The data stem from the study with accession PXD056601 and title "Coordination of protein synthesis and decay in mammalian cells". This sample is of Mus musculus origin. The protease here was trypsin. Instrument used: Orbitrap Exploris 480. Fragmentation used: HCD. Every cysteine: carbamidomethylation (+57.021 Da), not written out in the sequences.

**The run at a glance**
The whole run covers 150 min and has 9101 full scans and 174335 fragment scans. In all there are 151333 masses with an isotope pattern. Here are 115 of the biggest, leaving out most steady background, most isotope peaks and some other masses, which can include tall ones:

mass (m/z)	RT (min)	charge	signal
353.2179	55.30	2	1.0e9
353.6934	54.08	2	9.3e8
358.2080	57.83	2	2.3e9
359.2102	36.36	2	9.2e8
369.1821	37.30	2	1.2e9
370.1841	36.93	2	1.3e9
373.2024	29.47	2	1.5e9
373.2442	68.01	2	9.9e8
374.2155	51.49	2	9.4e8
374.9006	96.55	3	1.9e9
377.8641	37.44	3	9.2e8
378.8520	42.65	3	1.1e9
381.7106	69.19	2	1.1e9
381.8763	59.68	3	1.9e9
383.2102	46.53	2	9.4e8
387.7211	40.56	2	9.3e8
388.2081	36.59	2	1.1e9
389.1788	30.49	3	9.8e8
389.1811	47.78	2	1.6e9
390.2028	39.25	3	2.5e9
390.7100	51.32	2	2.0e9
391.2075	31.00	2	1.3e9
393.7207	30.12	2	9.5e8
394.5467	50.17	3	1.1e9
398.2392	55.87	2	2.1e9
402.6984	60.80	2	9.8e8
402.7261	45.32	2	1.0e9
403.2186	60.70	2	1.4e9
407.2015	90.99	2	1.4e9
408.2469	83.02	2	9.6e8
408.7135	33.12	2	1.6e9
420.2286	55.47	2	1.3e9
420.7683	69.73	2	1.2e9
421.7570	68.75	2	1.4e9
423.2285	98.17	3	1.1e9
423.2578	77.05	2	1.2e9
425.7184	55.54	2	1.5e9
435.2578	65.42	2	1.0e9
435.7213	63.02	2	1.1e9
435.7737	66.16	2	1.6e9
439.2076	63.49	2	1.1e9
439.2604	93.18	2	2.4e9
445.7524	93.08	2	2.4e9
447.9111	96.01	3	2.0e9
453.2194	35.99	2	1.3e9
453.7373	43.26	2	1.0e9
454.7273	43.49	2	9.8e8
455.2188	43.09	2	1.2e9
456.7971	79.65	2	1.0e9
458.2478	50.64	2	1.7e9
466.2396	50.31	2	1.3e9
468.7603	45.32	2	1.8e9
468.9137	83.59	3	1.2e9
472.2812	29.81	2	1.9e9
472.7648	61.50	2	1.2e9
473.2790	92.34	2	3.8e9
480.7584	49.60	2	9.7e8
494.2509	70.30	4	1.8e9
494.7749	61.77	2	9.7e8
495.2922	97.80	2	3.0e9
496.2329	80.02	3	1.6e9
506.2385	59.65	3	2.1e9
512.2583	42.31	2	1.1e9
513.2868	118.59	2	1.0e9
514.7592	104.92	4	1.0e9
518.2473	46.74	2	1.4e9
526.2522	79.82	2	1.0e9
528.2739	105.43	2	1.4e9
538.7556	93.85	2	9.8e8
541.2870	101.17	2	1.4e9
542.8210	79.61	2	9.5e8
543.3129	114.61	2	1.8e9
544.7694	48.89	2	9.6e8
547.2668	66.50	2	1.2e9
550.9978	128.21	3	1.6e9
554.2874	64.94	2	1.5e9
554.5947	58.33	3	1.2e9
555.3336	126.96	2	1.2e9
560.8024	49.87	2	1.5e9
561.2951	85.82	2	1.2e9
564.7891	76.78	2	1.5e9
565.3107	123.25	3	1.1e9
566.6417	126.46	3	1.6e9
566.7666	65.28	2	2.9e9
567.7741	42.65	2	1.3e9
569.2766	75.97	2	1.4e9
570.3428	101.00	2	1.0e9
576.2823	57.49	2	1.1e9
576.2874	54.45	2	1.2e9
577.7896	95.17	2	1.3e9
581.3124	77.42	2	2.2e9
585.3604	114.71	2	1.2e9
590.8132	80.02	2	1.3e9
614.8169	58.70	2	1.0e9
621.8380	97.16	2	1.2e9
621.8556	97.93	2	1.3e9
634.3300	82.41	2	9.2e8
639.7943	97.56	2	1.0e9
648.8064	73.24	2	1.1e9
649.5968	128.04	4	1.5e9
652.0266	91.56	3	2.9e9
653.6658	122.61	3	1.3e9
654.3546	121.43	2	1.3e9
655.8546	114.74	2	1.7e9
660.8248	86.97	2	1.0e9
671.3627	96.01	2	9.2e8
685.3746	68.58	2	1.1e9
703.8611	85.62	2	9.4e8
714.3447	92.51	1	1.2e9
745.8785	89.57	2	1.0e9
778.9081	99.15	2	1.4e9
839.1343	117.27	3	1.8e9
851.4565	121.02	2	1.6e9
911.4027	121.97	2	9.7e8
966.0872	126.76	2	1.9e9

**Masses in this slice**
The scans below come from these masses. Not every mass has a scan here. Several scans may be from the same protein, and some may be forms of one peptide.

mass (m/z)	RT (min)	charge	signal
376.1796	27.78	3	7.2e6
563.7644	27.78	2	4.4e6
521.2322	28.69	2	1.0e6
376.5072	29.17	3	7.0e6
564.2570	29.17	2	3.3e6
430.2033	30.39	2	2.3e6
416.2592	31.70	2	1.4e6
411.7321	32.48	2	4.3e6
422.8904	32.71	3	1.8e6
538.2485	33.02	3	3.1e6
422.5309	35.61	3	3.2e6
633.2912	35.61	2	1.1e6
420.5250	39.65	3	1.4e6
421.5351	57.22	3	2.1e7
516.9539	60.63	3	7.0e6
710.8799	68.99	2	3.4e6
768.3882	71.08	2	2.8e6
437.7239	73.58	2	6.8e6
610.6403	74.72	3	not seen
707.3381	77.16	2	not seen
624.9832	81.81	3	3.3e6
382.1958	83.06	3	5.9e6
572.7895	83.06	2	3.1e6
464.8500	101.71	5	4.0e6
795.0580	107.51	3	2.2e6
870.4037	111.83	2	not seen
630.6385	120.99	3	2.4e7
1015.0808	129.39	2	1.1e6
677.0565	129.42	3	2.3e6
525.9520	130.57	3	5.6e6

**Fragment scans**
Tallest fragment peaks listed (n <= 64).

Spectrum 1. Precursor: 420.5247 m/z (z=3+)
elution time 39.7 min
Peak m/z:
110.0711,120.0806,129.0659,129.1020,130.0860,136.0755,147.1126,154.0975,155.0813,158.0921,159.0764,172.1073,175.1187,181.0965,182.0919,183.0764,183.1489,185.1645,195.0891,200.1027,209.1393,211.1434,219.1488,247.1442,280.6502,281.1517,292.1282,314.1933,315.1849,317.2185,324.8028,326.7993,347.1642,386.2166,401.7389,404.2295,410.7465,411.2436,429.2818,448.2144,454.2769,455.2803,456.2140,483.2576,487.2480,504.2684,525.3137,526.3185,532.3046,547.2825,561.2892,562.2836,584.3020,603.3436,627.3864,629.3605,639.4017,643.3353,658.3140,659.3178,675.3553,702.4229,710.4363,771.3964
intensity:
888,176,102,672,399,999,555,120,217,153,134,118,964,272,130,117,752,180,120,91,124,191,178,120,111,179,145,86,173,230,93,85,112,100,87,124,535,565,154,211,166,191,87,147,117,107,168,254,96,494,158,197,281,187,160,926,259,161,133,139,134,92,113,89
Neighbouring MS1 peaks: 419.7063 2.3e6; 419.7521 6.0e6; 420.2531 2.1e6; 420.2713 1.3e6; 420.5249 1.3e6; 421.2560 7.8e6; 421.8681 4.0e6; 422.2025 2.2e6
Fragment annotation: 175.12 -> y1, 643.34 -> y5, 771.40 -> y6, 200.10 -> b2, 158.09 -> y1-NH3, 182.09 -> b2-H2O, 183.08 -> b2-NH3, 172.11 -> a2, 110.07 -> imm H
Top candidate: AQCEQSHLMR
Confidence: very likely, 90%

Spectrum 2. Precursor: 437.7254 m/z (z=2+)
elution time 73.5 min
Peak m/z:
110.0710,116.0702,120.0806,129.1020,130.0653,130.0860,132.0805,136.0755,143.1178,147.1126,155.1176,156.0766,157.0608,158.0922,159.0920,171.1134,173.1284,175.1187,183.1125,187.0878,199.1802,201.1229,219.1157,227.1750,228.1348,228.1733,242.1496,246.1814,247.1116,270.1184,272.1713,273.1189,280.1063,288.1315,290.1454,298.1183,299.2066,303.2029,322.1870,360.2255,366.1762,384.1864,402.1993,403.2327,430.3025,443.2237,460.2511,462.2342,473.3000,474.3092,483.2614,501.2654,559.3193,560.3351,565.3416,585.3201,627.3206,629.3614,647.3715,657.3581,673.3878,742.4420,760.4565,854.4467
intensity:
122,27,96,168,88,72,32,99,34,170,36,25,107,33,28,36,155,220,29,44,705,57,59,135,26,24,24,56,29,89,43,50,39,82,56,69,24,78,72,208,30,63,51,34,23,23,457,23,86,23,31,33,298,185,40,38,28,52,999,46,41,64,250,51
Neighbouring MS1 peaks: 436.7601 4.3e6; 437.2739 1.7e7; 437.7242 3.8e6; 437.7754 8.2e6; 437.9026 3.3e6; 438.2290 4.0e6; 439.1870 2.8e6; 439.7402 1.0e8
Fragment annotation: 175.12 -> y1, 290.15 -> y2, 403.23 -> y3, 460.25 -> y4, 559.32 -> y5, 158.09 -> y1-NH3, 273.12 -> y2-NH3, 443.22 -> y4-NH3, 298.12 -> b2-H2O, 288.13 -> a2, 159.09 -> imm W
Top candidate: EWVGIDR
Confidence: near certain, 99%
Looks chimeric with: LLSSLGGVK, charge 2, m/z 437.27; its peaks: 147.11 -> y1, 227.18 -> b2, 246.18 -> y2, 303.20 -> y3, 360.23 -> y4, 647.37 -> y7, 760.46 -> y8

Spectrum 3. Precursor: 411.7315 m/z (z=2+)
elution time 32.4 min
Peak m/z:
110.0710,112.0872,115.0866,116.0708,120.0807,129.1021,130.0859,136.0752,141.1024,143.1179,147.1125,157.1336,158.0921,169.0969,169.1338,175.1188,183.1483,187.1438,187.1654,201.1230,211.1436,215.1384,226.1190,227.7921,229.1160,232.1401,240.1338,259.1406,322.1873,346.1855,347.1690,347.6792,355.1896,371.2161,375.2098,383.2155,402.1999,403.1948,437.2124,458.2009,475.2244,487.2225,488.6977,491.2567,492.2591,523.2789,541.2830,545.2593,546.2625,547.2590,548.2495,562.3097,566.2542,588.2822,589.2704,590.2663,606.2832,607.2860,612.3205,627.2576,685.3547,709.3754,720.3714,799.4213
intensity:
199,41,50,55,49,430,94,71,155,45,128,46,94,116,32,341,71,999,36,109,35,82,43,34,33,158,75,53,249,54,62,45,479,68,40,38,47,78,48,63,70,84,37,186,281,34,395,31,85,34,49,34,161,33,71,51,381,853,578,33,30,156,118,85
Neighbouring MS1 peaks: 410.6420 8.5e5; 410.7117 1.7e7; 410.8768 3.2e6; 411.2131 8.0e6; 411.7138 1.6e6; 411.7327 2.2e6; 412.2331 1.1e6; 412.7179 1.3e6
Fragment annotation: 175.12 -> y1, 383.22 -> y3, 541.28 -> y5, 612.32 -> y6, 709.38 -> y7, 355.19 -> y7²⁺, 211.14 -> b2, 158.09 -> y1-NH3, 346.19 -> y7-H2O²⁺, 183.15 -> a2, 226.12 -> internal-PAG, 110.07 -> imm H, 112.09 -> imm R-NH3
Top candidate: LPAGTAHR
Confidence: near certain, 99%
Looks chimeric with: IKEDGAAAQDGR, charge 3, m/z 410.87; its peaks: 232.14 -> y2, 347.17 -> y3, 475.22 -> y4, 546.26 -> y5, 685.35 -> b7

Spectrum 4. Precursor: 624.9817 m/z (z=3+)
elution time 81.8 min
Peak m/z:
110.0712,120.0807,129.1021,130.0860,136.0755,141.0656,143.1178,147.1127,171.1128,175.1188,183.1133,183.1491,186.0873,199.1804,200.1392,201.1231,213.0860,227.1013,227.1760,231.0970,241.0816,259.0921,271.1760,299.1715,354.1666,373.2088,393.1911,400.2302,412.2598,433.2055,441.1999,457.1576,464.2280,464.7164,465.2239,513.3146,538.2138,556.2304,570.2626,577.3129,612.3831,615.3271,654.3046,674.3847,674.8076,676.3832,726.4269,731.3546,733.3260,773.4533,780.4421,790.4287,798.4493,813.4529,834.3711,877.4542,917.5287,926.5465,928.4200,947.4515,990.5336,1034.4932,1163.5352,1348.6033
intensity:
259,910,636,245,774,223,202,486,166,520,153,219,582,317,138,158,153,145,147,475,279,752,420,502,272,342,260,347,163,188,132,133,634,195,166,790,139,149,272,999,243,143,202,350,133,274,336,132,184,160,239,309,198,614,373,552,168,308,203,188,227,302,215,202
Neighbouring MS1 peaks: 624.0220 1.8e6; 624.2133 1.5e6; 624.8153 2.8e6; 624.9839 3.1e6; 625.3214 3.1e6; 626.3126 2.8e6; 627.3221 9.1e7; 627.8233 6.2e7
Fragment annotation: 147.11 -> y1, 373.21 -> y3, 928.42 -> y8, 464.72 -> y8²⁺, 798.45 -> b8, 129.10 -> y1-H2O, 130.09 -> y1-NH3, 780.44 -> b8-H2O, 120.08 -> imm F
Top candidate: LRELAGGTFPEDDVPEK
Confidence: very likely, 90%
Looks chimeric with: EELSNVLAAM[+15.9949]R, charge 2, m/z 624.82; its peaks: 175.12 -> y1, 259.09 -> b2, 393.19 -> y3, 464.23 -> y4, 577.31 -> y5, 676.38 -> y6, 790.43 -> y7, 877.45 -> y8, 990.53 -> y9

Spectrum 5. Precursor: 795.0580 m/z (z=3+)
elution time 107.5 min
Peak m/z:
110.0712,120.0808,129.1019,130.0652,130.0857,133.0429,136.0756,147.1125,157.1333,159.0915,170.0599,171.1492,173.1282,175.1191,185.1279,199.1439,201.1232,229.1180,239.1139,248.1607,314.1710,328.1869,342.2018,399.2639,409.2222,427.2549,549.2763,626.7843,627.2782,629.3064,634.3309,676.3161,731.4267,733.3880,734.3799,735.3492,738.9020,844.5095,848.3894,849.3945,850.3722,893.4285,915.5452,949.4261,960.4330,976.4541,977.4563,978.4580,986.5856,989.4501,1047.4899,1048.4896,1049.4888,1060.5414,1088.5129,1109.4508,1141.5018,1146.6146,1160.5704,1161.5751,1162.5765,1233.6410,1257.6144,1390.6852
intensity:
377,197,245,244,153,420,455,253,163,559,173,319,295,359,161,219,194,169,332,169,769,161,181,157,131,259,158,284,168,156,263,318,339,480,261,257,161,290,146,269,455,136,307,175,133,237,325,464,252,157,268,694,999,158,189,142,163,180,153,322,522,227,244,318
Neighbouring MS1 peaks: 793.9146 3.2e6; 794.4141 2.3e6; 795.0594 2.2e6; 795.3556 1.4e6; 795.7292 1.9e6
Fragment annotation: 175.12 -> y1, 731.43 -> y6, 844.51 -> y7, 915.55 -> y8, 986.59 -> y9, 1146.61 -> y10, 1233.64 -> y11, 409.22 -> b4, 634.33 -> b6, 893.43 -> b8, 1048.49 -> b19²⁺, 110.07 -> imm H, 133.04 -> imm C(cam)
Top candidate: HLASPQVCEQSCAALCVLALR
Confidence: near certain, 99%
Looks chimeric with: VVDLLAQDADIVCR, charge 2, m/z 793.91; its peaks: 199.14 -> b2, 314.17 -> b3, 427.25 -> b4, 848.39 -> y7, 976.45 -> y8, 1047.49 -> y9, 1160.57 -> y10

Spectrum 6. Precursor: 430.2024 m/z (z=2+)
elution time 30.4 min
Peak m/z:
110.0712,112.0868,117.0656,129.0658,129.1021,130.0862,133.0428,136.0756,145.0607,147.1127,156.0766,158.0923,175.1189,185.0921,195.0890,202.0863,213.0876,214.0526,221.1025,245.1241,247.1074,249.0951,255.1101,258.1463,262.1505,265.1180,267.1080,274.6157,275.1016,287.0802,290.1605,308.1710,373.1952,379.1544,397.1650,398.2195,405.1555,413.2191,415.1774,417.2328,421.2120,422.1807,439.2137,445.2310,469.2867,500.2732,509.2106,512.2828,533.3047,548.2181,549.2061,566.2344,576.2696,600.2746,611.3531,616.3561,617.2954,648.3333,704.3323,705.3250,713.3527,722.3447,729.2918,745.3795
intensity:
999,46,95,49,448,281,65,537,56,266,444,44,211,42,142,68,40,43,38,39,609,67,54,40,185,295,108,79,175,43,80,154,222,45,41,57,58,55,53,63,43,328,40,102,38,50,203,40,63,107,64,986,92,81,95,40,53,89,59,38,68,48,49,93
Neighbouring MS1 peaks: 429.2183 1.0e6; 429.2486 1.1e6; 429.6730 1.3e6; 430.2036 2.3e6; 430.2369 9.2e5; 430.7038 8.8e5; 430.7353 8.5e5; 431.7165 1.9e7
Fragment annotation: 156.08 -> y1, 415.18 -> y3, 722.34 -> y6, 195.09 -> b2, 308.17 -> b3, 445.23 -> b4, 576.27 -> b5, 704.33 -> b6, 267.11 -> y2-NH3, 397.17 -> y3-H2O, 705.33 -> y6-NH3, 290.16 -> b3-H2O, 439.21 -> internal-GIHM, 110.07 -> imm H
Top candidate: HGIHMQH
Confidence: very likely, 95%

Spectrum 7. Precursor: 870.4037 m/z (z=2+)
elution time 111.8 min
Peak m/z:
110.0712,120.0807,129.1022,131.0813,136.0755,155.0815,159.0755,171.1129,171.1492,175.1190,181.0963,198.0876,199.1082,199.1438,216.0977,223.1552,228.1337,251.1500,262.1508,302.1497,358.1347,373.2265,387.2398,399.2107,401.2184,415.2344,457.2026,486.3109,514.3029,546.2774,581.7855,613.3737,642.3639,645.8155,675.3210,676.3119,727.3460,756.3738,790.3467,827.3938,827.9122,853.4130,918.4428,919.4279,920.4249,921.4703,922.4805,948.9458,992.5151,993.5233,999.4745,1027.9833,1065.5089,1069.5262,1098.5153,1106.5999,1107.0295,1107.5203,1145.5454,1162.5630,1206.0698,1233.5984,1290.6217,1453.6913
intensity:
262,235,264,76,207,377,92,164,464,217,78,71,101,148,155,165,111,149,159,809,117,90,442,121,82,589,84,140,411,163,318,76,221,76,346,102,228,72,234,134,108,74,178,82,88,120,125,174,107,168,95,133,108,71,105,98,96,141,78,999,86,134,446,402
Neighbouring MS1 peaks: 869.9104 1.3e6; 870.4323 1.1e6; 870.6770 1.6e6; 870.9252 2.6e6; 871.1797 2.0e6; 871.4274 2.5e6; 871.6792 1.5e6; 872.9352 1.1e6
Fragment annotation: none
Top candidate: unknown

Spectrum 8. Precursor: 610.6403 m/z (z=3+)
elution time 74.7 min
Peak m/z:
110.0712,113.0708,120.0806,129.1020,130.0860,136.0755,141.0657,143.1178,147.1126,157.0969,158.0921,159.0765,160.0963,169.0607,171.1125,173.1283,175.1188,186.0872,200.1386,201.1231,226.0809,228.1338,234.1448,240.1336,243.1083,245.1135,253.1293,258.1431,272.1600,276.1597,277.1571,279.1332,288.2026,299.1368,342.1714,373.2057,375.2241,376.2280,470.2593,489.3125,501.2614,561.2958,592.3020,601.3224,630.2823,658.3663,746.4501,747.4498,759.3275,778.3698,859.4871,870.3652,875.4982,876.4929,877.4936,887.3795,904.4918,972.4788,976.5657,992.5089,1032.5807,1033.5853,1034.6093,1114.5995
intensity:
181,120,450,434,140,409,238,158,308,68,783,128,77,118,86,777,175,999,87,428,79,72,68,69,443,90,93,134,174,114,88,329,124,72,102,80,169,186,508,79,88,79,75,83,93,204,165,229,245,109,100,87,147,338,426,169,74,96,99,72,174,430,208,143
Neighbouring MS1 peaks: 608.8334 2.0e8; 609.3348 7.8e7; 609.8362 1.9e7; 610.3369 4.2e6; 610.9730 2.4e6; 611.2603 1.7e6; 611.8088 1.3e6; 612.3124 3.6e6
Fragment annotation: 147.11 -> y1, 276.16 -> y2, 373.21 -> y3, 470.26 -> y4, 904.49 -> y8, 201.12 -> b2, 272.16 -> b3, 129.10 -> y1-H2O, 130.09 -> y1-NH3, 258.14 -> y2-H2O, 501.26 -> y9-NH3²⁺, 173.13 -> a2, 110.07 -> imm H, 136.08 -> imm Y
Top candidate: SIAVYYDNPHTVPPEK
Confidence: very likely, 90%

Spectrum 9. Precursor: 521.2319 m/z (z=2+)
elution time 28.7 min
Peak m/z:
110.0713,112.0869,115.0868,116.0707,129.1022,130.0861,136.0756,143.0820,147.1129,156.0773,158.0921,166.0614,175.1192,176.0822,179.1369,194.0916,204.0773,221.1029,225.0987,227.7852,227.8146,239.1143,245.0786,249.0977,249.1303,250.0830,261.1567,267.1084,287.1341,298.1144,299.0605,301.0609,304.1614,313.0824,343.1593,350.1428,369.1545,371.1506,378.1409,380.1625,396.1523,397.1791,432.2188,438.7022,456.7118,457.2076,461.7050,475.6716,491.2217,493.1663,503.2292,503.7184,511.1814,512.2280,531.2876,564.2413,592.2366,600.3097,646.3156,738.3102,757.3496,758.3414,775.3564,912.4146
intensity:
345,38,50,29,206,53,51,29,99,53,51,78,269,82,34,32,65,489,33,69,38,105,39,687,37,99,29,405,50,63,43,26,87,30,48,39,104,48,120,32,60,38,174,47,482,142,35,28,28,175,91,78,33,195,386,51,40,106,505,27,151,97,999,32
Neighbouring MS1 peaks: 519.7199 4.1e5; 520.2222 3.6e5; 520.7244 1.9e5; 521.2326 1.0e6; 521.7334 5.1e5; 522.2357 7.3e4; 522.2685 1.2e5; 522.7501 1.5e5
Fragment annotation: 175.12 -> y1, 304.16 -> y2, 432.22 -> y3, 531.29 -> y4, 646.32 -> y5, 775.36 -> y6, 912.41 -> y7, 456.71 -> y7²⁺, 267.11 -> b2, 396.15 -> b3, 511.18 -> b4, 738.31 -> b6, 158.09 -> y1-NH3, 287.13 -> y2-NH3, 757.35 -> y6-H2O, 249.10 -> b2-H2O, 378.14 -> b3-H2O, 493.17 -> b4-H2O, 592.24 -> b5-H2O, 239.11 -> a2, 512.23 -> precursor-H2O²⁺, 245.08 -> internal-ED, 343.16 -> internal-DVQ, 110.07 -> imm H, 112.09 -> imm R-NH3
Top candidate: EHEDVQER
Confidence: near certain, 99%

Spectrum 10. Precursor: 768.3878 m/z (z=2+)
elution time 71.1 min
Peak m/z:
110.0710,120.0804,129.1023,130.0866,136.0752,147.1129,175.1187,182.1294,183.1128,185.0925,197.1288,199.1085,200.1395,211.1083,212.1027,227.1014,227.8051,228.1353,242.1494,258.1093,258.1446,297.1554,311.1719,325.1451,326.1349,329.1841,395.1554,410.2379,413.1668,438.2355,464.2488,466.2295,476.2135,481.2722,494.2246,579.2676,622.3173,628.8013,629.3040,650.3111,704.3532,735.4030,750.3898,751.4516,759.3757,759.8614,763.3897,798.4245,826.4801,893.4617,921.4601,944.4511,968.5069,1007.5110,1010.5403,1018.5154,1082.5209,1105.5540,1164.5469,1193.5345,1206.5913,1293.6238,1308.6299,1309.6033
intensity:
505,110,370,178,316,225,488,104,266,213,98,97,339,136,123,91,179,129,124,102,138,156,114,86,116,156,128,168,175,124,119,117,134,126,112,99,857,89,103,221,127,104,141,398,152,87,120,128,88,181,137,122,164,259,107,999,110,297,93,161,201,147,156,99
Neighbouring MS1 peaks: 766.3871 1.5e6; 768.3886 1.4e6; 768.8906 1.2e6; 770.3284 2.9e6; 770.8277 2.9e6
Fragment annotation: 147.11 -> y1, 438.24 -> y3, 622.32 -> y5, 735.40 -> y6, 893.46 -> y8, 1007.51 -> y9, 1308.63 -> y12, 704.35 -> y13²⁺, 228.14 -> b2, 129.10 -> y1-H2O, 130.09 -> y1-NH3, 258.14 -> y2-NH3, 211.11 -> b2-NH3, 325.15 -> b3-H2O, 326.13 -> b3-NH3, 413.17 -> b4-NH3, 200.14 -> a2, 759.38 -> precursor-H2O²⁺, 759.86 -> precursor-NH3²⁺, 476.21 -> internal-PSYQ, 136.08 -> imm Y
Top candidate: QVDSVNGTLPSYQK
Confidence: near certain, 99%

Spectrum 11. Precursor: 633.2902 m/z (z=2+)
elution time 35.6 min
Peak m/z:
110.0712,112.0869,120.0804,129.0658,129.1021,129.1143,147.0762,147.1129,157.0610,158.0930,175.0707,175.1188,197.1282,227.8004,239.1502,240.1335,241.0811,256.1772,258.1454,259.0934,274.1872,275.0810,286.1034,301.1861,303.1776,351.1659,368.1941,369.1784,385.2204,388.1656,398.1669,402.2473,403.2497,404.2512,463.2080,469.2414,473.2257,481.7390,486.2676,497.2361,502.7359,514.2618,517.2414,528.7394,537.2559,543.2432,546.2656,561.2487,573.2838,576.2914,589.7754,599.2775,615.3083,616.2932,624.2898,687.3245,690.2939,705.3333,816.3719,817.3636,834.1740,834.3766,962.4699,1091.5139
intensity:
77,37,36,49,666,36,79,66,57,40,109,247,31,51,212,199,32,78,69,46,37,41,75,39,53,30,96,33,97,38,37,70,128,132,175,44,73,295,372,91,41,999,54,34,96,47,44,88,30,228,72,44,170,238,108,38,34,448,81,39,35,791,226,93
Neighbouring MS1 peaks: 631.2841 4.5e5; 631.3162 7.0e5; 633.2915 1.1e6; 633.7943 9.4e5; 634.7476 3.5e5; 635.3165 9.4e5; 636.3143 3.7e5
Fragment annotation: 175.12 -> y1, 303.18 -> y2, 463.21 -> y3, 576.29 -> y4, 705.33 -> y5, 834.38 -> y6, 962.47 -> y7, 481.74 -> y7²⁺, 1091.51 -> y8, 546.27 -> y8²⁺, 589.78 -> y9²⁺, 175.07 -> b2, 561.25 -> b5, 690.29 -> b6, 158.09 -> y1-NH3, 687.32 -> y5-H2O, 816.37 -> y6-H2O, 473.23 -> y7-NH3²⁺, 537.26 -> y8-H2O²⁺, 157.06 -> b2-H2O, 286.10 -> b3-H2O, 543.24 -> b5-H2O, 147.08 -> a2, 624.29 -> precursor-H2O²⁺, 240.13 -> internal-EK-H2O, 241.08 -> internal-EE-H2O, 258.15 -> internal-EK, 259.09 -> internal-EE, 112.09 -> imm R-NH3, 129.11 -> imm R
Top candidate: SSEKEELCQR
Confidence: near certain, 99%

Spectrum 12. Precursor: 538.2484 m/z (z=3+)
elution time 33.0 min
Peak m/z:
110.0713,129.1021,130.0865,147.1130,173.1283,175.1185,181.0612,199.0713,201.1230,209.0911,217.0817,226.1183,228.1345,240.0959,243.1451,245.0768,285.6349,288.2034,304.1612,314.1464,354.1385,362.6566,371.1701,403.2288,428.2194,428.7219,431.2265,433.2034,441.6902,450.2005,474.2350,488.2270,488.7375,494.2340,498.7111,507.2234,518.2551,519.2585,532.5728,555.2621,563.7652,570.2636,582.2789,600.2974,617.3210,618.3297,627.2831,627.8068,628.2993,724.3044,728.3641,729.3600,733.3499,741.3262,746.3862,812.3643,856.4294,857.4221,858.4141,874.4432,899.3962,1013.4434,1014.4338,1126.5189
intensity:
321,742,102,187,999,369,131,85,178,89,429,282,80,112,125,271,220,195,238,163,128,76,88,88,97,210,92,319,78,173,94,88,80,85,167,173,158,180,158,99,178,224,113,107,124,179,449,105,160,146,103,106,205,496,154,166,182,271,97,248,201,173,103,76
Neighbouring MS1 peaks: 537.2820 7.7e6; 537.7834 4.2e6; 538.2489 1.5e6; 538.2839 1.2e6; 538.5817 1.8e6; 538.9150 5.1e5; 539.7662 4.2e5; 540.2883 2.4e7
Fragment annotation: 175.12 -> y1, 304.16 -> y2, 433.20 -> y3, 570.26 -> y4, 285.63 -> y4²⁺, 627.28 -> y5, 314.15 -> y5²⁺, 741.33 -> y6, 371.17 -> y6²⁺, 812.36 -> y7, 899.40 -> y8, 450.20 -> y8²⁺, 1013.44 -> y9, 507.22 -> y9²⁺, 1126.52 -> y10, 563.77 -> y10²⁺, 627.81 -> y11²⁺, 245.08 -> b2, 600.30 -> b5, 724.30 -> y6-NH3, 362.66 -> y6-NH3²⁺, 441.69 -> y8-NH3²⁺, 498.71 -> y9-NH3²⁺, 217.08 -> a2, 532.57 -> precursor-NH3³⁺, 228.13 -> internal-LN, 243.15 -> internal-NK, 110.07 -> imm H
Top candidate: DENKLNSANGHEER
Confidence: near certain, 99%

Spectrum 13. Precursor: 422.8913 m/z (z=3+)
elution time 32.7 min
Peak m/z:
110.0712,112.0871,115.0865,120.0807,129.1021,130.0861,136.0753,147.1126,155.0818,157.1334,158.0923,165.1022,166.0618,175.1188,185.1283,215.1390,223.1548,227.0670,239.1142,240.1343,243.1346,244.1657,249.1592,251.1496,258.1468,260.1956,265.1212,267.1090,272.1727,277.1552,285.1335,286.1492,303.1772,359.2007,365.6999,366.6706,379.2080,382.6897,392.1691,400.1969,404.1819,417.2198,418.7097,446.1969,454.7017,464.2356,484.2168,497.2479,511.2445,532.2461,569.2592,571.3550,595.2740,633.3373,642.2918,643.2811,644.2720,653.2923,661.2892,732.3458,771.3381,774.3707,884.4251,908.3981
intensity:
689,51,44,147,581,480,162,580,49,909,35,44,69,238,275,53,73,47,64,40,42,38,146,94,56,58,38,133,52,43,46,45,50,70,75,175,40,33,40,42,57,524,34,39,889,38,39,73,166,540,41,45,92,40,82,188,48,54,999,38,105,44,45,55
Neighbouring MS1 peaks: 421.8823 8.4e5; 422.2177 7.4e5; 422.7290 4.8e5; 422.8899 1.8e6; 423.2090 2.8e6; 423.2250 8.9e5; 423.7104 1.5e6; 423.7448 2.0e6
Fragment annotation: 147.11 -> y1, 267.11 -> b2, 908.40 -> b7, 454.70 -> b7²⁺, 511.24 -> b8²⁺, 129.10 -> y1-H2O, 130.09 -> y1-NH3, 239.11 -> a2, 400.20 -> internal-RQD, 110.07 -> imm H, 112.09 -> imm R-NH3
Top candidate: HEQNRQDLVK
Confidence: very likely, 90%

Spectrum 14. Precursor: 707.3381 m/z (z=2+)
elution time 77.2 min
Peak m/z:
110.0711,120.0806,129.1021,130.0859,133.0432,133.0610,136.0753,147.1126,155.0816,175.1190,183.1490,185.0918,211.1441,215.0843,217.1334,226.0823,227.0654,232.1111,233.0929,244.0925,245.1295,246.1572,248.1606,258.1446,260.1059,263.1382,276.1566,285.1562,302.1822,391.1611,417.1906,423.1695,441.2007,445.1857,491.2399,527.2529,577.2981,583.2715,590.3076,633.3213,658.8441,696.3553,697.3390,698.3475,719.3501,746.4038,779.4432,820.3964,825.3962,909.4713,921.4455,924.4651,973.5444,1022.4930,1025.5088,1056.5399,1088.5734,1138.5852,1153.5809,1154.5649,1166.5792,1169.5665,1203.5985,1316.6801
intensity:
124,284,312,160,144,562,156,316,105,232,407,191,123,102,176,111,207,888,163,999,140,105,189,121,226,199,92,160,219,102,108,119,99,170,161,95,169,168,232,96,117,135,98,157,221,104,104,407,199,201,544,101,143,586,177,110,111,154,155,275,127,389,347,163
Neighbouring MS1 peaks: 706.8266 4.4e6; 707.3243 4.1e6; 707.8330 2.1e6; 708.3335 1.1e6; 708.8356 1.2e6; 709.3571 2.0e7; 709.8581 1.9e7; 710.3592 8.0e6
Fragment annotation: 147.11 -> y1, 276.16 -> y2, 583.27 -> y5, 696.36 -> y6, 825.40 -> y7, 924.47 -> y8, 1025.51 -> y9, 1154.56 -> y10, 260.11 -> b2, 129.10 -> y1-H2O, 130.09 -> y1-NH3, 258.14 -> y2-H2O, 133.04 -> a1, 232.11 -> a2, 136.08 -> imm Y
Top candidate: CVETVELGSYEK
Confidence: very likely, 90%
Looks chimeric with: EMPFYINKDEK, charge 2, m/z 707.34; its peaks: 633.32 -> y5, 746.40 -> y6, 909.47 -> y7, 1056.54 -> y8, 1153.58 -> y9

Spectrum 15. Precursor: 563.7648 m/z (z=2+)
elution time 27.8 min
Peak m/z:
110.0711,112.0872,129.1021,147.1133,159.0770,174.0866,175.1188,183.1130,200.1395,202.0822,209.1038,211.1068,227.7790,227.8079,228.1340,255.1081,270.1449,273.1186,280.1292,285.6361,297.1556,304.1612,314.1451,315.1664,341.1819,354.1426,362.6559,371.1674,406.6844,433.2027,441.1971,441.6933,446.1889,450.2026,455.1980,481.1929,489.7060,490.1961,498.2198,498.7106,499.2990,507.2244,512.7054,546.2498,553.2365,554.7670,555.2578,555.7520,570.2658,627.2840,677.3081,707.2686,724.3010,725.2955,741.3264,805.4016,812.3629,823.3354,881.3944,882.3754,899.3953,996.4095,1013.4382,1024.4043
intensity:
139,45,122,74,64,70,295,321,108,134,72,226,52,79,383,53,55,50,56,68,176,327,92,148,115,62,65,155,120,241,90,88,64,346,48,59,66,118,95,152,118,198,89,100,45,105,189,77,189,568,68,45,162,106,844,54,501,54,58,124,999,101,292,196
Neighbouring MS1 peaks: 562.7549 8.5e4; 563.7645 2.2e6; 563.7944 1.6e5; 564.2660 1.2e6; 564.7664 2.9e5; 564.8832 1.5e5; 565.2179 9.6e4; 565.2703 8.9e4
Against scan 12, the neutral mass is about 486.21 Da lighter. The peaks in common include scan 12's y5²⁺, y6, y6²⁺, y7, y8, y8²⁺, y9 and y9²⁺.
Fragment annotation: 175.12 -> y1, 304.16 -> y2, 433.20 -> y3, 570.27 -> y4, 627.28 -> y5, 314.15 -> y5²⁺, 741.33 -> y6, 371.17 -> y6²⁺, 812.36 -> y7, 406.68 -> y7²⁺, 899.40 -> y8, 450.20 -> y8²⁺, 1013.44 -> y9, 507.22 -> y9²⁺, 228.13 -> b2, 315.17 -> b3, 553.24 -> y4-NH3, 724.30 -> y6-NH3, 362.66 -> y6-NH3²⁺, 882.38 -> y8-NH3, 441.20 -> y8-H2O²⁺, 996.41 -> y9-NH3, 498.22 -> y9-H2O²⁺, 498.71 -> y9-NH3²⁺, 211.11 -> b2-NH3, 297.16 -> b3-H2O, 200.14 -> a2, 159.08 -> internal-SA, 174.09 -> internal-NS-CO, 202.08 -> internal-NS, 255.11 -> internal-NSA-H2O, 273.12 -> internal-NSA, 110.07 -> imm H, 112.09 -> imm R-NH3
Top candidate: LNSANGHEER
Confidence: near certain, 99%

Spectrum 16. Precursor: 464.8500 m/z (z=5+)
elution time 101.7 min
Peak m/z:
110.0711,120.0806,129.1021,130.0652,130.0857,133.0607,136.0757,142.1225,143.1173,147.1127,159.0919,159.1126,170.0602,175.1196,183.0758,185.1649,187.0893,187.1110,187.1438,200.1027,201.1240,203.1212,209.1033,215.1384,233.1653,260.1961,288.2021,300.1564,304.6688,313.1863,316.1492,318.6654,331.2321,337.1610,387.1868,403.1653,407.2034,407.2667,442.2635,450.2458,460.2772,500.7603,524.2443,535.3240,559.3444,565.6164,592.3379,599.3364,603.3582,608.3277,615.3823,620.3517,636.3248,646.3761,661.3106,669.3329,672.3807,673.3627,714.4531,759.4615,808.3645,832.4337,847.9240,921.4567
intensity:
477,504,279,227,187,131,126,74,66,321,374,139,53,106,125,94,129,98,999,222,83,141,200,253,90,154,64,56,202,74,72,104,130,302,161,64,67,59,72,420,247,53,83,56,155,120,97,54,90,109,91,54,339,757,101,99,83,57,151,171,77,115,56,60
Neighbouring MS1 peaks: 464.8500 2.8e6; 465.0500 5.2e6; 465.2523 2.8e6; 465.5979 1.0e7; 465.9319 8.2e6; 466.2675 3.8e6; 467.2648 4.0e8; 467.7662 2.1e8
Fragment annotation: 147.11 -> y1, 260.20 -> y2, 407.27 -> y3, 535.32 -> y4, 672.38 -> y5, 500.76 -> y8²⁺, 847.92 -> y14²⁺, 565.62 -> y14³⁺, 636.32 -> y16³⁺, 215.14 -> b2, 129.10 -> y1-H2O, 130.09 -> y1-NH3, 187.14 -> a2, 313.19 -> internal-IAQ, 337.16 -> internal-AQH, 110.07 -> imm H, 120.08 -> imm F
Top candidate: TIAQLVHAFHTTEAQHQFLK
Confidence: very likely, 90%

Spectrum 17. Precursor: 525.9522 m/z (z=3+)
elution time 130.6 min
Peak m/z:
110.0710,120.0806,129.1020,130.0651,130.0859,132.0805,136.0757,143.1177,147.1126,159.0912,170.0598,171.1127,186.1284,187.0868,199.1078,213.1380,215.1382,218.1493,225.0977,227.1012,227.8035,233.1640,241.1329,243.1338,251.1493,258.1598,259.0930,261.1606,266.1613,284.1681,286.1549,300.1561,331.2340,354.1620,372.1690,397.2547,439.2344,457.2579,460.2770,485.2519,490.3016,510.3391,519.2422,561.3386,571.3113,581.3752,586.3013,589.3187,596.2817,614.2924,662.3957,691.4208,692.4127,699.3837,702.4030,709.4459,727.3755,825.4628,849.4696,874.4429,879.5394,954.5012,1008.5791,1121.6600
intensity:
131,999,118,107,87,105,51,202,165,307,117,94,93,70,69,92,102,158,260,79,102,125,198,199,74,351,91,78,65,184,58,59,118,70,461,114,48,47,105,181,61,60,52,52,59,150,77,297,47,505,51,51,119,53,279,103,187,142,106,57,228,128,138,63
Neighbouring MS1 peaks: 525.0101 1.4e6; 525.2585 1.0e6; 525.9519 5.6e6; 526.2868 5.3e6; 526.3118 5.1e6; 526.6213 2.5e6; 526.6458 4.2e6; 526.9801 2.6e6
Fragment annotation: 147.11 -> y1, 218.15 -> y2, 331.23 -> y3, 460.28 -> y4, 589.32 -> y5, 702.40 -> y6, 849.47 -> y7, 225.10 -> b2, 372.17 -> b3, 485.25 -> b4, 614.29 -> b5, 727.38 -> b6, 874.44 -> b7, 129.10 -> y1-H2O, 130.09 -> y1-NH3, 571.31 -> y5-H2O, 286.15 -> y5-H2O²⁺, 596.28 -> b5-H2O, 457.26 -> a4, 586.30 -> a5, 699.38 -> a6, 215.14 -> internal-LE-CO, 233.16 -> internal-FL-CO, 243.13 -> internal-LE, 259.09 -> internal-EE, 261.16 -> internal-FL, 519.24 -> internal-FLEE, 110.07 -> imm H, 120.08 -> imm F
Top candidate: SHFLEIFLEELAK
Confidence: near certain, 99%
Looks chimeric with: WVGILEGLQAILHK, charge 3, m/z 526.31; its peaks: 397.25 -> y3, 510.34 -> y4, 581.38 -> y5, 879.54 -> y8, 1008.58 -> y9, 1121.66 -> y10

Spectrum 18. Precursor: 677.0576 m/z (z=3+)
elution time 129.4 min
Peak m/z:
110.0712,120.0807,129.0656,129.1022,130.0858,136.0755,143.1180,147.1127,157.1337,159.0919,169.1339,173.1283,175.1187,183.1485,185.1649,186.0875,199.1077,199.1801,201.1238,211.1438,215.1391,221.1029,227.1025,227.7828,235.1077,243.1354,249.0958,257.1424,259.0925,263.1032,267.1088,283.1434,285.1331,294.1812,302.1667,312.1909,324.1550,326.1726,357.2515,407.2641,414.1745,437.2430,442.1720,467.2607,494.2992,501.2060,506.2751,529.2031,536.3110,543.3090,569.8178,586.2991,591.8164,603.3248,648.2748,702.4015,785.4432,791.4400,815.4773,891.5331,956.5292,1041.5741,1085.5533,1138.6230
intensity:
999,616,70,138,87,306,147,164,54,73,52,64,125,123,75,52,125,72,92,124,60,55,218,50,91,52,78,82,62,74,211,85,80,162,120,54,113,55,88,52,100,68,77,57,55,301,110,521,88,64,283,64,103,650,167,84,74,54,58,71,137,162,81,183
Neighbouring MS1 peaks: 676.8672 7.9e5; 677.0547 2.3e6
Fragment annotation: 175.12 -> y1, 506.28 -> y4, 603.32 -> y5, 302.17 -> y5²⁺, 702.40 -> y6, 815.48 -> y7, 1041.57 -> y9, 1138.62 -> y10, 569.82 -> y10²⁺, 129.07 -> b2, 467.26 -> b5, 891.53 -> b9, 586.30 -> y5-NH3, 294.18 -> internal-VPP, 312.19 -> internal-PLT, 324.16 -> internal-PPE, 407.26 -> internal-LVPP, 437.24 -> internal-LPPE, 536.31 -> internal-PPELV, 120.08 -> imm F
Top candidate: AGQPLPLTLPPELVPPSFR
Confidence: very likely, 90%

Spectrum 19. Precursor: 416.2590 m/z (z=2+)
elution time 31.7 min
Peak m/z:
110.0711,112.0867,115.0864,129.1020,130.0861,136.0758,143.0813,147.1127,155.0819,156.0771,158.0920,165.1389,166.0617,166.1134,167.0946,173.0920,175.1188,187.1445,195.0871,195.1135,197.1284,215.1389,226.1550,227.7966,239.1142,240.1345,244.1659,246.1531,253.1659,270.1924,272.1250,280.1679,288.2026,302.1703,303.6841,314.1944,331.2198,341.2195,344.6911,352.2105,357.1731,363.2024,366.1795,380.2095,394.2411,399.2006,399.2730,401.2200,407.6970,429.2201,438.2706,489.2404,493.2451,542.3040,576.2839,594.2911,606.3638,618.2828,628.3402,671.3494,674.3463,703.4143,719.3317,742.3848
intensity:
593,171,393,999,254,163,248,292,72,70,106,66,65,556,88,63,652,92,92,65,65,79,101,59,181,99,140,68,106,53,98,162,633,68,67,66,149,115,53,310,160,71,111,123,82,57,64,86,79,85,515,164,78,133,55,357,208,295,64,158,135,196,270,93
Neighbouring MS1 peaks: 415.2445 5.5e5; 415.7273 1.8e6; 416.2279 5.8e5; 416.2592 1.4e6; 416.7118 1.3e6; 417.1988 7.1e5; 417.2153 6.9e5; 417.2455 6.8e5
Fragment annotation: 147.11 -> y1, 244.17 -> y2, 341.22 -> y3, 438.27 -> y4, 606.36 -> y6, 303.68 -> y6²⁺, 703.41 -> y7, 352.21 -> y7²⁺, 226.16 -> b2, 394.24 -> b4, 246.15 -> b5²⁺, 129.10 -> y1-H2O, 130.09 -> y1-NH3, 363.20 -> internal-PPAP
Top candidate: KPPAPPPK
Confidence: near certain, 99%

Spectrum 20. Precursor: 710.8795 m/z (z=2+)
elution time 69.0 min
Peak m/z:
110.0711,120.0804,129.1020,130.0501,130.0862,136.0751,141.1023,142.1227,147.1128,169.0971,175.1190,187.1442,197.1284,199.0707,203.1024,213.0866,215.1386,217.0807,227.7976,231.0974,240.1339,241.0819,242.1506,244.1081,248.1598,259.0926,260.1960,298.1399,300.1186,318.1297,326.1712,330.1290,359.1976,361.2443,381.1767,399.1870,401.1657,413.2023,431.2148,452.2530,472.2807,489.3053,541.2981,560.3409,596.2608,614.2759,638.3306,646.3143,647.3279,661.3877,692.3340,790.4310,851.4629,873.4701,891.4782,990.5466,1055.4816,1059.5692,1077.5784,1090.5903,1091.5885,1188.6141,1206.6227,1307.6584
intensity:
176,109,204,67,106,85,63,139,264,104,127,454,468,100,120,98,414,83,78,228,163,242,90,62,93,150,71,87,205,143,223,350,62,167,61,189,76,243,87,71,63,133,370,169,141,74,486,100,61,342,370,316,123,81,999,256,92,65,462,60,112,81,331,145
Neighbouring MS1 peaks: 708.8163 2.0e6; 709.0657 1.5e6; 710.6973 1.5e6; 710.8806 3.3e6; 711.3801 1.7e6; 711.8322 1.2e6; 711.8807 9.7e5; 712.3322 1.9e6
Fragment annotation: 147.11 -> y1, 260.20 -> y2, 361.24 -> y3, 489.31 -> y4, 560.34 -> y5, 661.39 -> y6, 790.43 -> y7, 891.48 -> y8, 990.55 -> y9, 1077.58 -> y10, 1206.62 -> y11, 1307.66 -> y12, 215.14 -> b2, 431.21 -> b4, 129.10 -> y1-H2O, 130.09 -> y1-NH3, 472.28 -> y4-NH3, 873.47 -> y8-H2O, 1059.57 -> y10-H2O, 1188.61 -> y11-H2O, 197.13 -> b2-H2O, 326.17 -> b3-H2O, 413.20 -> b4-H2O, 187.14 -> a2, 199.07 -> internal-ES-H2O, 203.10 -> internal-TE-CO, 213.09 -> internal-TE-H2O, 217.08 -> internal-ES, 231.10 -> internal-TE, 300.12 -> internal-TES-H2O, 318.13 -> internal-TES
Top candidate: ITESVTETAQTIK
Confidence: near certain, 99%

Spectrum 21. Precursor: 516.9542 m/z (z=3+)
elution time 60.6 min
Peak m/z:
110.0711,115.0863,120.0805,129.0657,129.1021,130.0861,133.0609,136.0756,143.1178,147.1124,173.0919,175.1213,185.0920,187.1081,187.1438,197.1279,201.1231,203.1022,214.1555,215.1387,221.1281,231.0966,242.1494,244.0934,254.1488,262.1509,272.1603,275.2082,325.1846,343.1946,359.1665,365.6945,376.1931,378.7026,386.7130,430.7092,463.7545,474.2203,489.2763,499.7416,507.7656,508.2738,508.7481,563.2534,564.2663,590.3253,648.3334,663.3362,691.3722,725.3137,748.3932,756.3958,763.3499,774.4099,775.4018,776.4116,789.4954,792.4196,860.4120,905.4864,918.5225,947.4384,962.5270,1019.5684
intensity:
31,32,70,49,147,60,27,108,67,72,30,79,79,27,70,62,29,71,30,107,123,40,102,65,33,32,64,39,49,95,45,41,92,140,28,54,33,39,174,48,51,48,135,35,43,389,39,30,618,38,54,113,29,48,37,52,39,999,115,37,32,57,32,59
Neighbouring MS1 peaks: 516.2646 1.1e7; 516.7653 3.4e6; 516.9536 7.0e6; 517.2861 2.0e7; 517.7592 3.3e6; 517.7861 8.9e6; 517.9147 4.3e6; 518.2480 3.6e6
Relative to scan 20, the neutral mass is about 128.10 Da heavier. Recurring here: scan 20's b2 and y1. Moved by the same mass: that scan's y7 to 918.52 (y8 here), y8 to 1019.57 (y9 here).
Fragment annotation: 147.11 -> y1, 275.21 -> y2, 918.52 -> y8, 1019.57 -> y9, 215.14 -> b2, 129.10 -> y1-H2O, 130.09 -> y1-NH3, 197.13 -> b2-H2O, 187.14 -> a2
Top candidate: ITESVTETAQTIKK
Confidence: very likely, 90%

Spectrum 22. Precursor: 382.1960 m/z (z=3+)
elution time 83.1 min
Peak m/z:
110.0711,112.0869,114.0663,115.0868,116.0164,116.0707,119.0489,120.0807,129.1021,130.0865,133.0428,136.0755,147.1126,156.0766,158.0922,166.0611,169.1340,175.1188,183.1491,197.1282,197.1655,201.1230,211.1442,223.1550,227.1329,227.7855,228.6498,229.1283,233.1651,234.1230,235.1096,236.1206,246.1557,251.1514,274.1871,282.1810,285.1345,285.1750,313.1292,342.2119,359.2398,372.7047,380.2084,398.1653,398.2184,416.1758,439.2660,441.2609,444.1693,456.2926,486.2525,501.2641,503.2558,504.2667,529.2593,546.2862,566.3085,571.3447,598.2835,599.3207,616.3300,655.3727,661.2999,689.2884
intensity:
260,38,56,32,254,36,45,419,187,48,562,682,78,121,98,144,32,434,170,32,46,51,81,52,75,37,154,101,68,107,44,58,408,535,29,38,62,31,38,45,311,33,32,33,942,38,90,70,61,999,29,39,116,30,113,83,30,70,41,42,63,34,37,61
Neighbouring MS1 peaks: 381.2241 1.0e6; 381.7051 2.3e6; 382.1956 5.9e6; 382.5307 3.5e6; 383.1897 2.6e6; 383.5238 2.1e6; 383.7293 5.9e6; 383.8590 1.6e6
Fragment annotation: 175.12 -> y1, 246.16 -> y2, 359.24 -> y3, 456.29 -> y4, 228.65 -> y4²⁺, 251.15 -> b2, 398.22 -> b3, 529.26 -> b4, 689.29 -> b5, 158.09 -> y1-NH3, 229.13 -> y2-NH3, 342.21 -> y3-NH3, 439.27 -> y4-NH3, 380.21 -> b3-H2O, 223.16 -> a2, 501.26 -> a4, 183.15 -> internal-PL-CO, 211.14 -> internal-PL, 282.18 -> internal-PLA, 285.13 -> internal-HF, 416.18 -> internal-HFM, 110.07 -> imm H, 112.09 -> imm R-NH3, 120.08 -> imm F, 133.04 -> imm C(cam)
Top candidate: IHFMCPLAR
Confidence: near certain, 99%

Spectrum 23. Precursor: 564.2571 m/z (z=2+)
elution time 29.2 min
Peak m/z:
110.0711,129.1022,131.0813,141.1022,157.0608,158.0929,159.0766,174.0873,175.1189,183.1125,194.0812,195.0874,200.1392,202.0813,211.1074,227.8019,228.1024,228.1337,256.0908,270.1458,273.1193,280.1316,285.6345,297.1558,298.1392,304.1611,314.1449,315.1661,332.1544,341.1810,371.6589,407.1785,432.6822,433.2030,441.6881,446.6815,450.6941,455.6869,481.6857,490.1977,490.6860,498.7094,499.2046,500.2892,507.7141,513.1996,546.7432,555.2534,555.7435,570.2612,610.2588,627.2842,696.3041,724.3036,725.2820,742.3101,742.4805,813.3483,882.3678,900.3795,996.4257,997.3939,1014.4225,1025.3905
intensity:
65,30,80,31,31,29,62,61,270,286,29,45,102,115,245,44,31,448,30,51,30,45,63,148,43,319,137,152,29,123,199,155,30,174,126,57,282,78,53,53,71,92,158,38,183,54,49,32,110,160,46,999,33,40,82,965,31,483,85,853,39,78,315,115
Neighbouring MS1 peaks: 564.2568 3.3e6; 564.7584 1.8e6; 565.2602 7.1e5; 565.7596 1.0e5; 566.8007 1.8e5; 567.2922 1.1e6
Relative to scan 15, this peptide measures about 0.98 Da heavier. Recurring here: scan 15's b2, b3, y1, y2, y3, y4, y5 and y5²⁺. Moved by the same mass, divided by the ion's charge: that scan's y6 to 742.31, y6²⁺ to 371.66, y7 to 813.35, y7²⁺ to 407.18, y8 to 900.38.
Fragment annotation: 175.12 -> y1, 304.16 -> y2, 433.20 -> y3, 570.26 -> y4, 627.28 -> y5, 314.14 -> y5²⁺, 742.31 -> y6, 371.66 -> y6²⁺, 813.35 -> y7, 407.18 -> y7²⁺, 900.38 -> y8, 450.69 -> y8²⁺, 1014.42 -> y9, 507.71 -> y9²⁺, 228.13 -> b2, 315.17 -> b3, 158.09 -> y1-NH3, 610.26 -> y5-NH3, 724.30 -> y6-H2O, 725.28 -> y6-NH3, 882.37 -> y8-H2O, 441.69 -> y8-H2O²⁺, 997.39 -> y9-NH3, 498.71 -> y9-H2O²⁺, 499.20 -> y9-NH3²⁺, 211.11 -> b2-NH3, 297.16 -> b3-H2O, 298.14 -> b3-NH3, 200.14 -> a2, 555.25 -> precursor-H2O²⁺, 555.74 -> precursor-NH3²⁺, 131.08 -> internal-SA-CO, 159.08 -> internal-SA, 174.09 -> internal-NS-CO, 195.09 -> internal-GH, 202.08 -> internal-NS, 273.12 -> internal-NSA, 110.07 -> imm H
Top candidate: LNSAN[+0.9840]GHEER
Confidence: near certain, 99%

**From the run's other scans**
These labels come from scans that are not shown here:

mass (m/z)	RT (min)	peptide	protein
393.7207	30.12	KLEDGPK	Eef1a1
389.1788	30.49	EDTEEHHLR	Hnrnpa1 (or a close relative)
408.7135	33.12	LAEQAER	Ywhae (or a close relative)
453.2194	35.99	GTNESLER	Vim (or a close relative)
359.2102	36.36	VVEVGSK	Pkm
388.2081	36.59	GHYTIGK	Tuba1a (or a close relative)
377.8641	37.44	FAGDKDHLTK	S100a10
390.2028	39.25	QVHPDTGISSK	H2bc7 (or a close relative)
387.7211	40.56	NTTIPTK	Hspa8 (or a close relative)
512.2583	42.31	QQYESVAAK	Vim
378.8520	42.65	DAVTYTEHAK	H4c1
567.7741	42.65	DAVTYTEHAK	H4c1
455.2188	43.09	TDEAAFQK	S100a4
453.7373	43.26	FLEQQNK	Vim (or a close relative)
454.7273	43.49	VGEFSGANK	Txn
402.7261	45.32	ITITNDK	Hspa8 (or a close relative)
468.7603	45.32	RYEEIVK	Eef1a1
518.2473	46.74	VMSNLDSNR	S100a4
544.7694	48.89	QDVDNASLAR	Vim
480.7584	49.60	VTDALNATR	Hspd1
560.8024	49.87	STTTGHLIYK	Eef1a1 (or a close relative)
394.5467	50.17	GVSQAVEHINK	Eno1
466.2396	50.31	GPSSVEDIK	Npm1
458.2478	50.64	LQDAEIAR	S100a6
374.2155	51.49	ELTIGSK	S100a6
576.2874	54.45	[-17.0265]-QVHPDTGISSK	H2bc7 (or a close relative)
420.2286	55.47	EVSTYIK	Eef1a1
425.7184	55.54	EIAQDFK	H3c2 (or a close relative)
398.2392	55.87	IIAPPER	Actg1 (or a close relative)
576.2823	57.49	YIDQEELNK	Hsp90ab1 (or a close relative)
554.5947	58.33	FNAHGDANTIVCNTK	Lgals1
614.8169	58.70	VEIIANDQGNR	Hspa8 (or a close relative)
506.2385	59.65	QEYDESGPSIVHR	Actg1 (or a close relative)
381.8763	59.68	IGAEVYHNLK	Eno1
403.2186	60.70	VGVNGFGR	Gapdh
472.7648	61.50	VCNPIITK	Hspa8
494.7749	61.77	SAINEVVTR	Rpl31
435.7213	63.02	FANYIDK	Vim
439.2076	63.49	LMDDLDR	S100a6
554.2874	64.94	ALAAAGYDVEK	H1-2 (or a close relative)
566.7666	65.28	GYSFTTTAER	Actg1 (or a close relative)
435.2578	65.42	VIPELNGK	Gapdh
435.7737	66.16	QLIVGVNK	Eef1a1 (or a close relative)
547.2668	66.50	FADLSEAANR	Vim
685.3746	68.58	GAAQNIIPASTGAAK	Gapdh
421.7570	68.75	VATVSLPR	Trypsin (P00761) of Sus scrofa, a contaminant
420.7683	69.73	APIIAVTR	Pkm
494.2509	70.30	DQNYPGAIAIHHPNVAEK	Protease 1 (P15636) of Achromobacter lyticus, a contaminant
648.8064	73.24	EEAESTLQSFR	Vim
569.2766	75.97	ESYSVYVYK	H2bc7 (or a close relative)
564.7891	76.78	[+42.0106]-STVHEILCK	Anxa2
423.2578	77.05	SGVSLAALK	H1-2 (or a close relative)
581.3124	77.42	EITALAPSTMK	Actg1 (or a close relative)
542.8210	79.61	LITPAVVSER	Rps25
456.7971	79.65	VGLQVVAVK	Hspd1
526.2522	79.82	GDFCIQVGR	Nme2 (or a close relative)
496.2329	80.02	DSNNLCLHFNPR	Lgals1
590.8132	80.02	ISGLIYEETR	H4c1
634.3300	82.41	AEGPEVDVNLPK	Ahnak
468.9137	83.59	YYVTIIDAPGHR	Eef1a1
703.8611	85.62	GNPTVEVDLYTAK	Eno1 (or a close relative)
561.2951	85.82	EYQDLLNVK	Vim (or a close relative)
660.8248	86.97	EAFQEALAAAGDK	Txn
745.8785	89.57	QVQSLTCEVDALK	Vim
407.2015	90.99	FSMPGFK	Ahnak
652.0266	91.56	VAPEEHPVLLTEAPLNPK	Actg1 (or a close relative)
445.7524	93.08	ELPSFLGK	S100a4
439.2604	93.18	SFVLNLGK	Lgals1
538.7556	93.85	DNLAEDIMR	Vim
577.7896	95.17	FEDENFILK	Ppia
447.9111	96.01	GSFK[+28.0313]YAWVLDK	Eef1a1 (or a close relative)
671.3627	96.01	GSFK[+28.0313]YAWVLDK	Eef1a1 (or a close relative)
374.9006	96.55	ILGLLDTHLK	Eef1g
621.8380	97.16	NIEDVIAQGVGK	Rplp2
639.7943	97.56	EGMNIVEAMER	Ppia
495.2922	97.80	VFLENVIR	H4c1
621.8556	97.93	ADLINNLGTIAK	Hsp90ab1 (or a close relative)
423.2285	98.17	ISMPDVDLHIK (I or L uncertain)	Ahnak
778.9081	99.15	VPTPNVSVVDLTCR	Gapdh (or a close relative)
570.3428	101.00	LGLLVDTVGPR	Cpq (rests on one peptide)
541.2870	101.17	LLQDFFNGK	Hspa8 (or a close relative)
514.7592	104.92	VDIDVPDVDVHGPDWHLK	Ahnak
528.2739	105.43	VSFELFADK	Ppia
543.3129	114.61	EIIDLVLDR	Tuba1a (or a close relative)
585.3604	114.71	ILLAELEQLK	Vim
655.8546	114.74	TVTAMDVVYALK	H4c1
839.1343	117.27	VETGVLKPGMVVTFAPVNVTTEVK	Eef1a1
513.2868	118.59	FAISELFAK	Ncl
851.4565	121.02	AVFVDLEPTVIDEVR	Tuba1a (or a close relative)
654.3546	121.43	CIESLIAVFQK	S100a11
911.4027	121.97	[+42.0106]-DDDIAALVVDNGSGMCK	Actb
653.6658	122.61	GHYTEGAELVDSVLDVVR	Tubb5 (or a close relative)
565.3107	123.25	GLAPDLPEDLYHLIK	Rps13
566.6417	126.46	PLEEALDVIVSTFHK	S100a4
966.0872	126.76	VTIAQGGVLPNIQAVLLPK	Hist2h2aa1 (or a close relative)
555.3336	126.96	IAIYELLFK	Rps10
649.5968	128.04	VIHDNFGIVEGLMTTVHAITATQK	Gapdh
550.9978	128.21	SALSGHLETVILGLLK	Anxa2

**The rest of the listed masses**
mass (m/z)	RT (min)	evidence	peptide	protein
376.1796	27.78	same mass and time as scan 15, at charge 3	LNSANGHEER	Rbm39
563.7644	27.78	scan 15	LNSANGHEER	Rbm39
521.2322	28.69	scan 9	EHEDVQER	Mcc
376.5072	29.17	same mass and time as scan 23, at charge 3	LNSAN[+0.9840]GHEER	Rbm39
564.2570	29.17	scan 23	LNSAN[+0.9840]GHEER	Rbm39
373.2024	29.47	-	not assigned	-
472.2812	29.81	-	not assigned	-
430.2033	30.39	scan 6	HGIHMQH	Acp1
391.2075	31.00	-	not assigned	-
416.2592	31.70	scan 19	KPPAPPPK	Plekho2
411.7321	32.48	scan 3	LPAGTAHR	Rrp1
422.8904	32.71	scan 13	HEQNRQDLVK	Armc6
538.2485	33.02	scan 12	DENKLNSANGHEER	Rbm39
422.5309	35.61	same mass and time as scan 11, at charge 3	SSEKEELCQR	Itsn2
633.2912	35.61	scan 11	SSEKEELCQR	Itsn2
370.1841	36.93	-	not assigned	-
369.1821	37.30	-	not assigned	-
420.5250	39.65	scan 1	AQCEQSHLMR	Mcc
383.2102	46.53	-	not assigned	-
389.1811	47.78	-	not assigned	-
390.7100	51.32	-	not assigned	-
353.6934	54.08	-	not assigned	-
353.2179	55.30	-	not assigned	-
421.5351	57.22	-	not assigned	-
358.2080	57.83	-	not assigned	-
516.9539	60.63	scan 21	ITESVTETAQTIKK	Syap1
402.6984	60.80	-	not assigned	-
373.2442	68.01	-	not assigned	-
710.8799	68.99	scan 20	ITESVTETAQTIK	Syap1
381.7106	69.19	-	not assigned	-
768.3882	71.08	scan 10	QVDSVNGTLPSYQK	Itsn2
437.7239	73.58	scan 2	EWVGIDR	Rrp1
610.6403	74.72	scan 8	SIAVYYDNPHTVPPEK	Tex264
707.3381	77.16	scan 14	CVETVELGSYEK	Plekho2
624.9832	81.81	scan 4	LRELAGGTFPEDDVPEK	Rrp1
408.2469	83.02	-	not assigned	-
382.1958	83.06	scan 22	IHFMCPLAR	Tex264
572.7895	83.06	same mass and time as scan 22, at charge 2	IHFMCPLAR	Tex264
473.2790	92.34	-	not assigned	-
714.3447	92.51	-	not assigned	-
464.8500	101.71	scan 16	TIAQLVHAFHTTEAQHQFLK	Rrp1
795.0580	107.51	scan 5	HLASPQVCEQSCAALCVLALR	Armc6
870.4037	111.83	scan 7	not assigned	-
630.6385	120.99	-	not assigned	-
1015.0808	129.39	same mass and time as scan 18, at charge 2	AGQPLPLTLPPELVPPSFR	Itsn2
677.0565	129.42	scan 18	AGQPLPLTLPPELVPPSFR	Itsn2
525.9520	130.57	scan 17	SHFLEIFLEELAK	Rrp1

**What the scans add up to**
- Scans 1 and 9: 2 peptides of Mutated in colorectal cancers (Mcc, E9PWI3). These scans cover residues 231-248 of its 1003 residues.
- Scans 2, 3, 4, 16 and 17: 5 peptides of Ribosomal RNA processing protein 1 homolog A (Rrp1, P56183). These scans cover residues 78-97, 106-112, 167-179, 324-331 and 387-403 of its 494 residues.
- Scans 5 and 13: 2 peptides of Armadillo repeat-containing protein 6 (Armc6, Q8BNU0). These scans cover residues 184-193 and 347-367 of its 468 residues.
- Scans 8 and 22: 2 peptides of Testis-expressed protein 264 homolog (Tex264, E9Q137). These scans cover residues 76-91 and 178-186 of its 309 residues.
- Scans 10, 11 and 18: 3 peptides of Intersectin-2 (Itsn2, Q9Z0R6). These scans cover residues 315-333, 337-350 and 586-595 of its 1659 residues.
- Scans 12, 15 and 23: 2 peptides of RNA-binding protein 39 (Rbm39, Q8VH51). These scans cover residues 18-31 of its 530 residues.
- Scans 14 and 19: 2 peptides of Pleckstrin homology domain-containing family O member 2 (Plekho2, Q8K124). These scans cover residues 59-70 and 306-313 of its 495 residues.
- Scans 20 and 21: 2 peptides of Synapse-associated protein 1 (Syap1, Q9D5V6). These scans cover residues 86-99 of its 365 residues.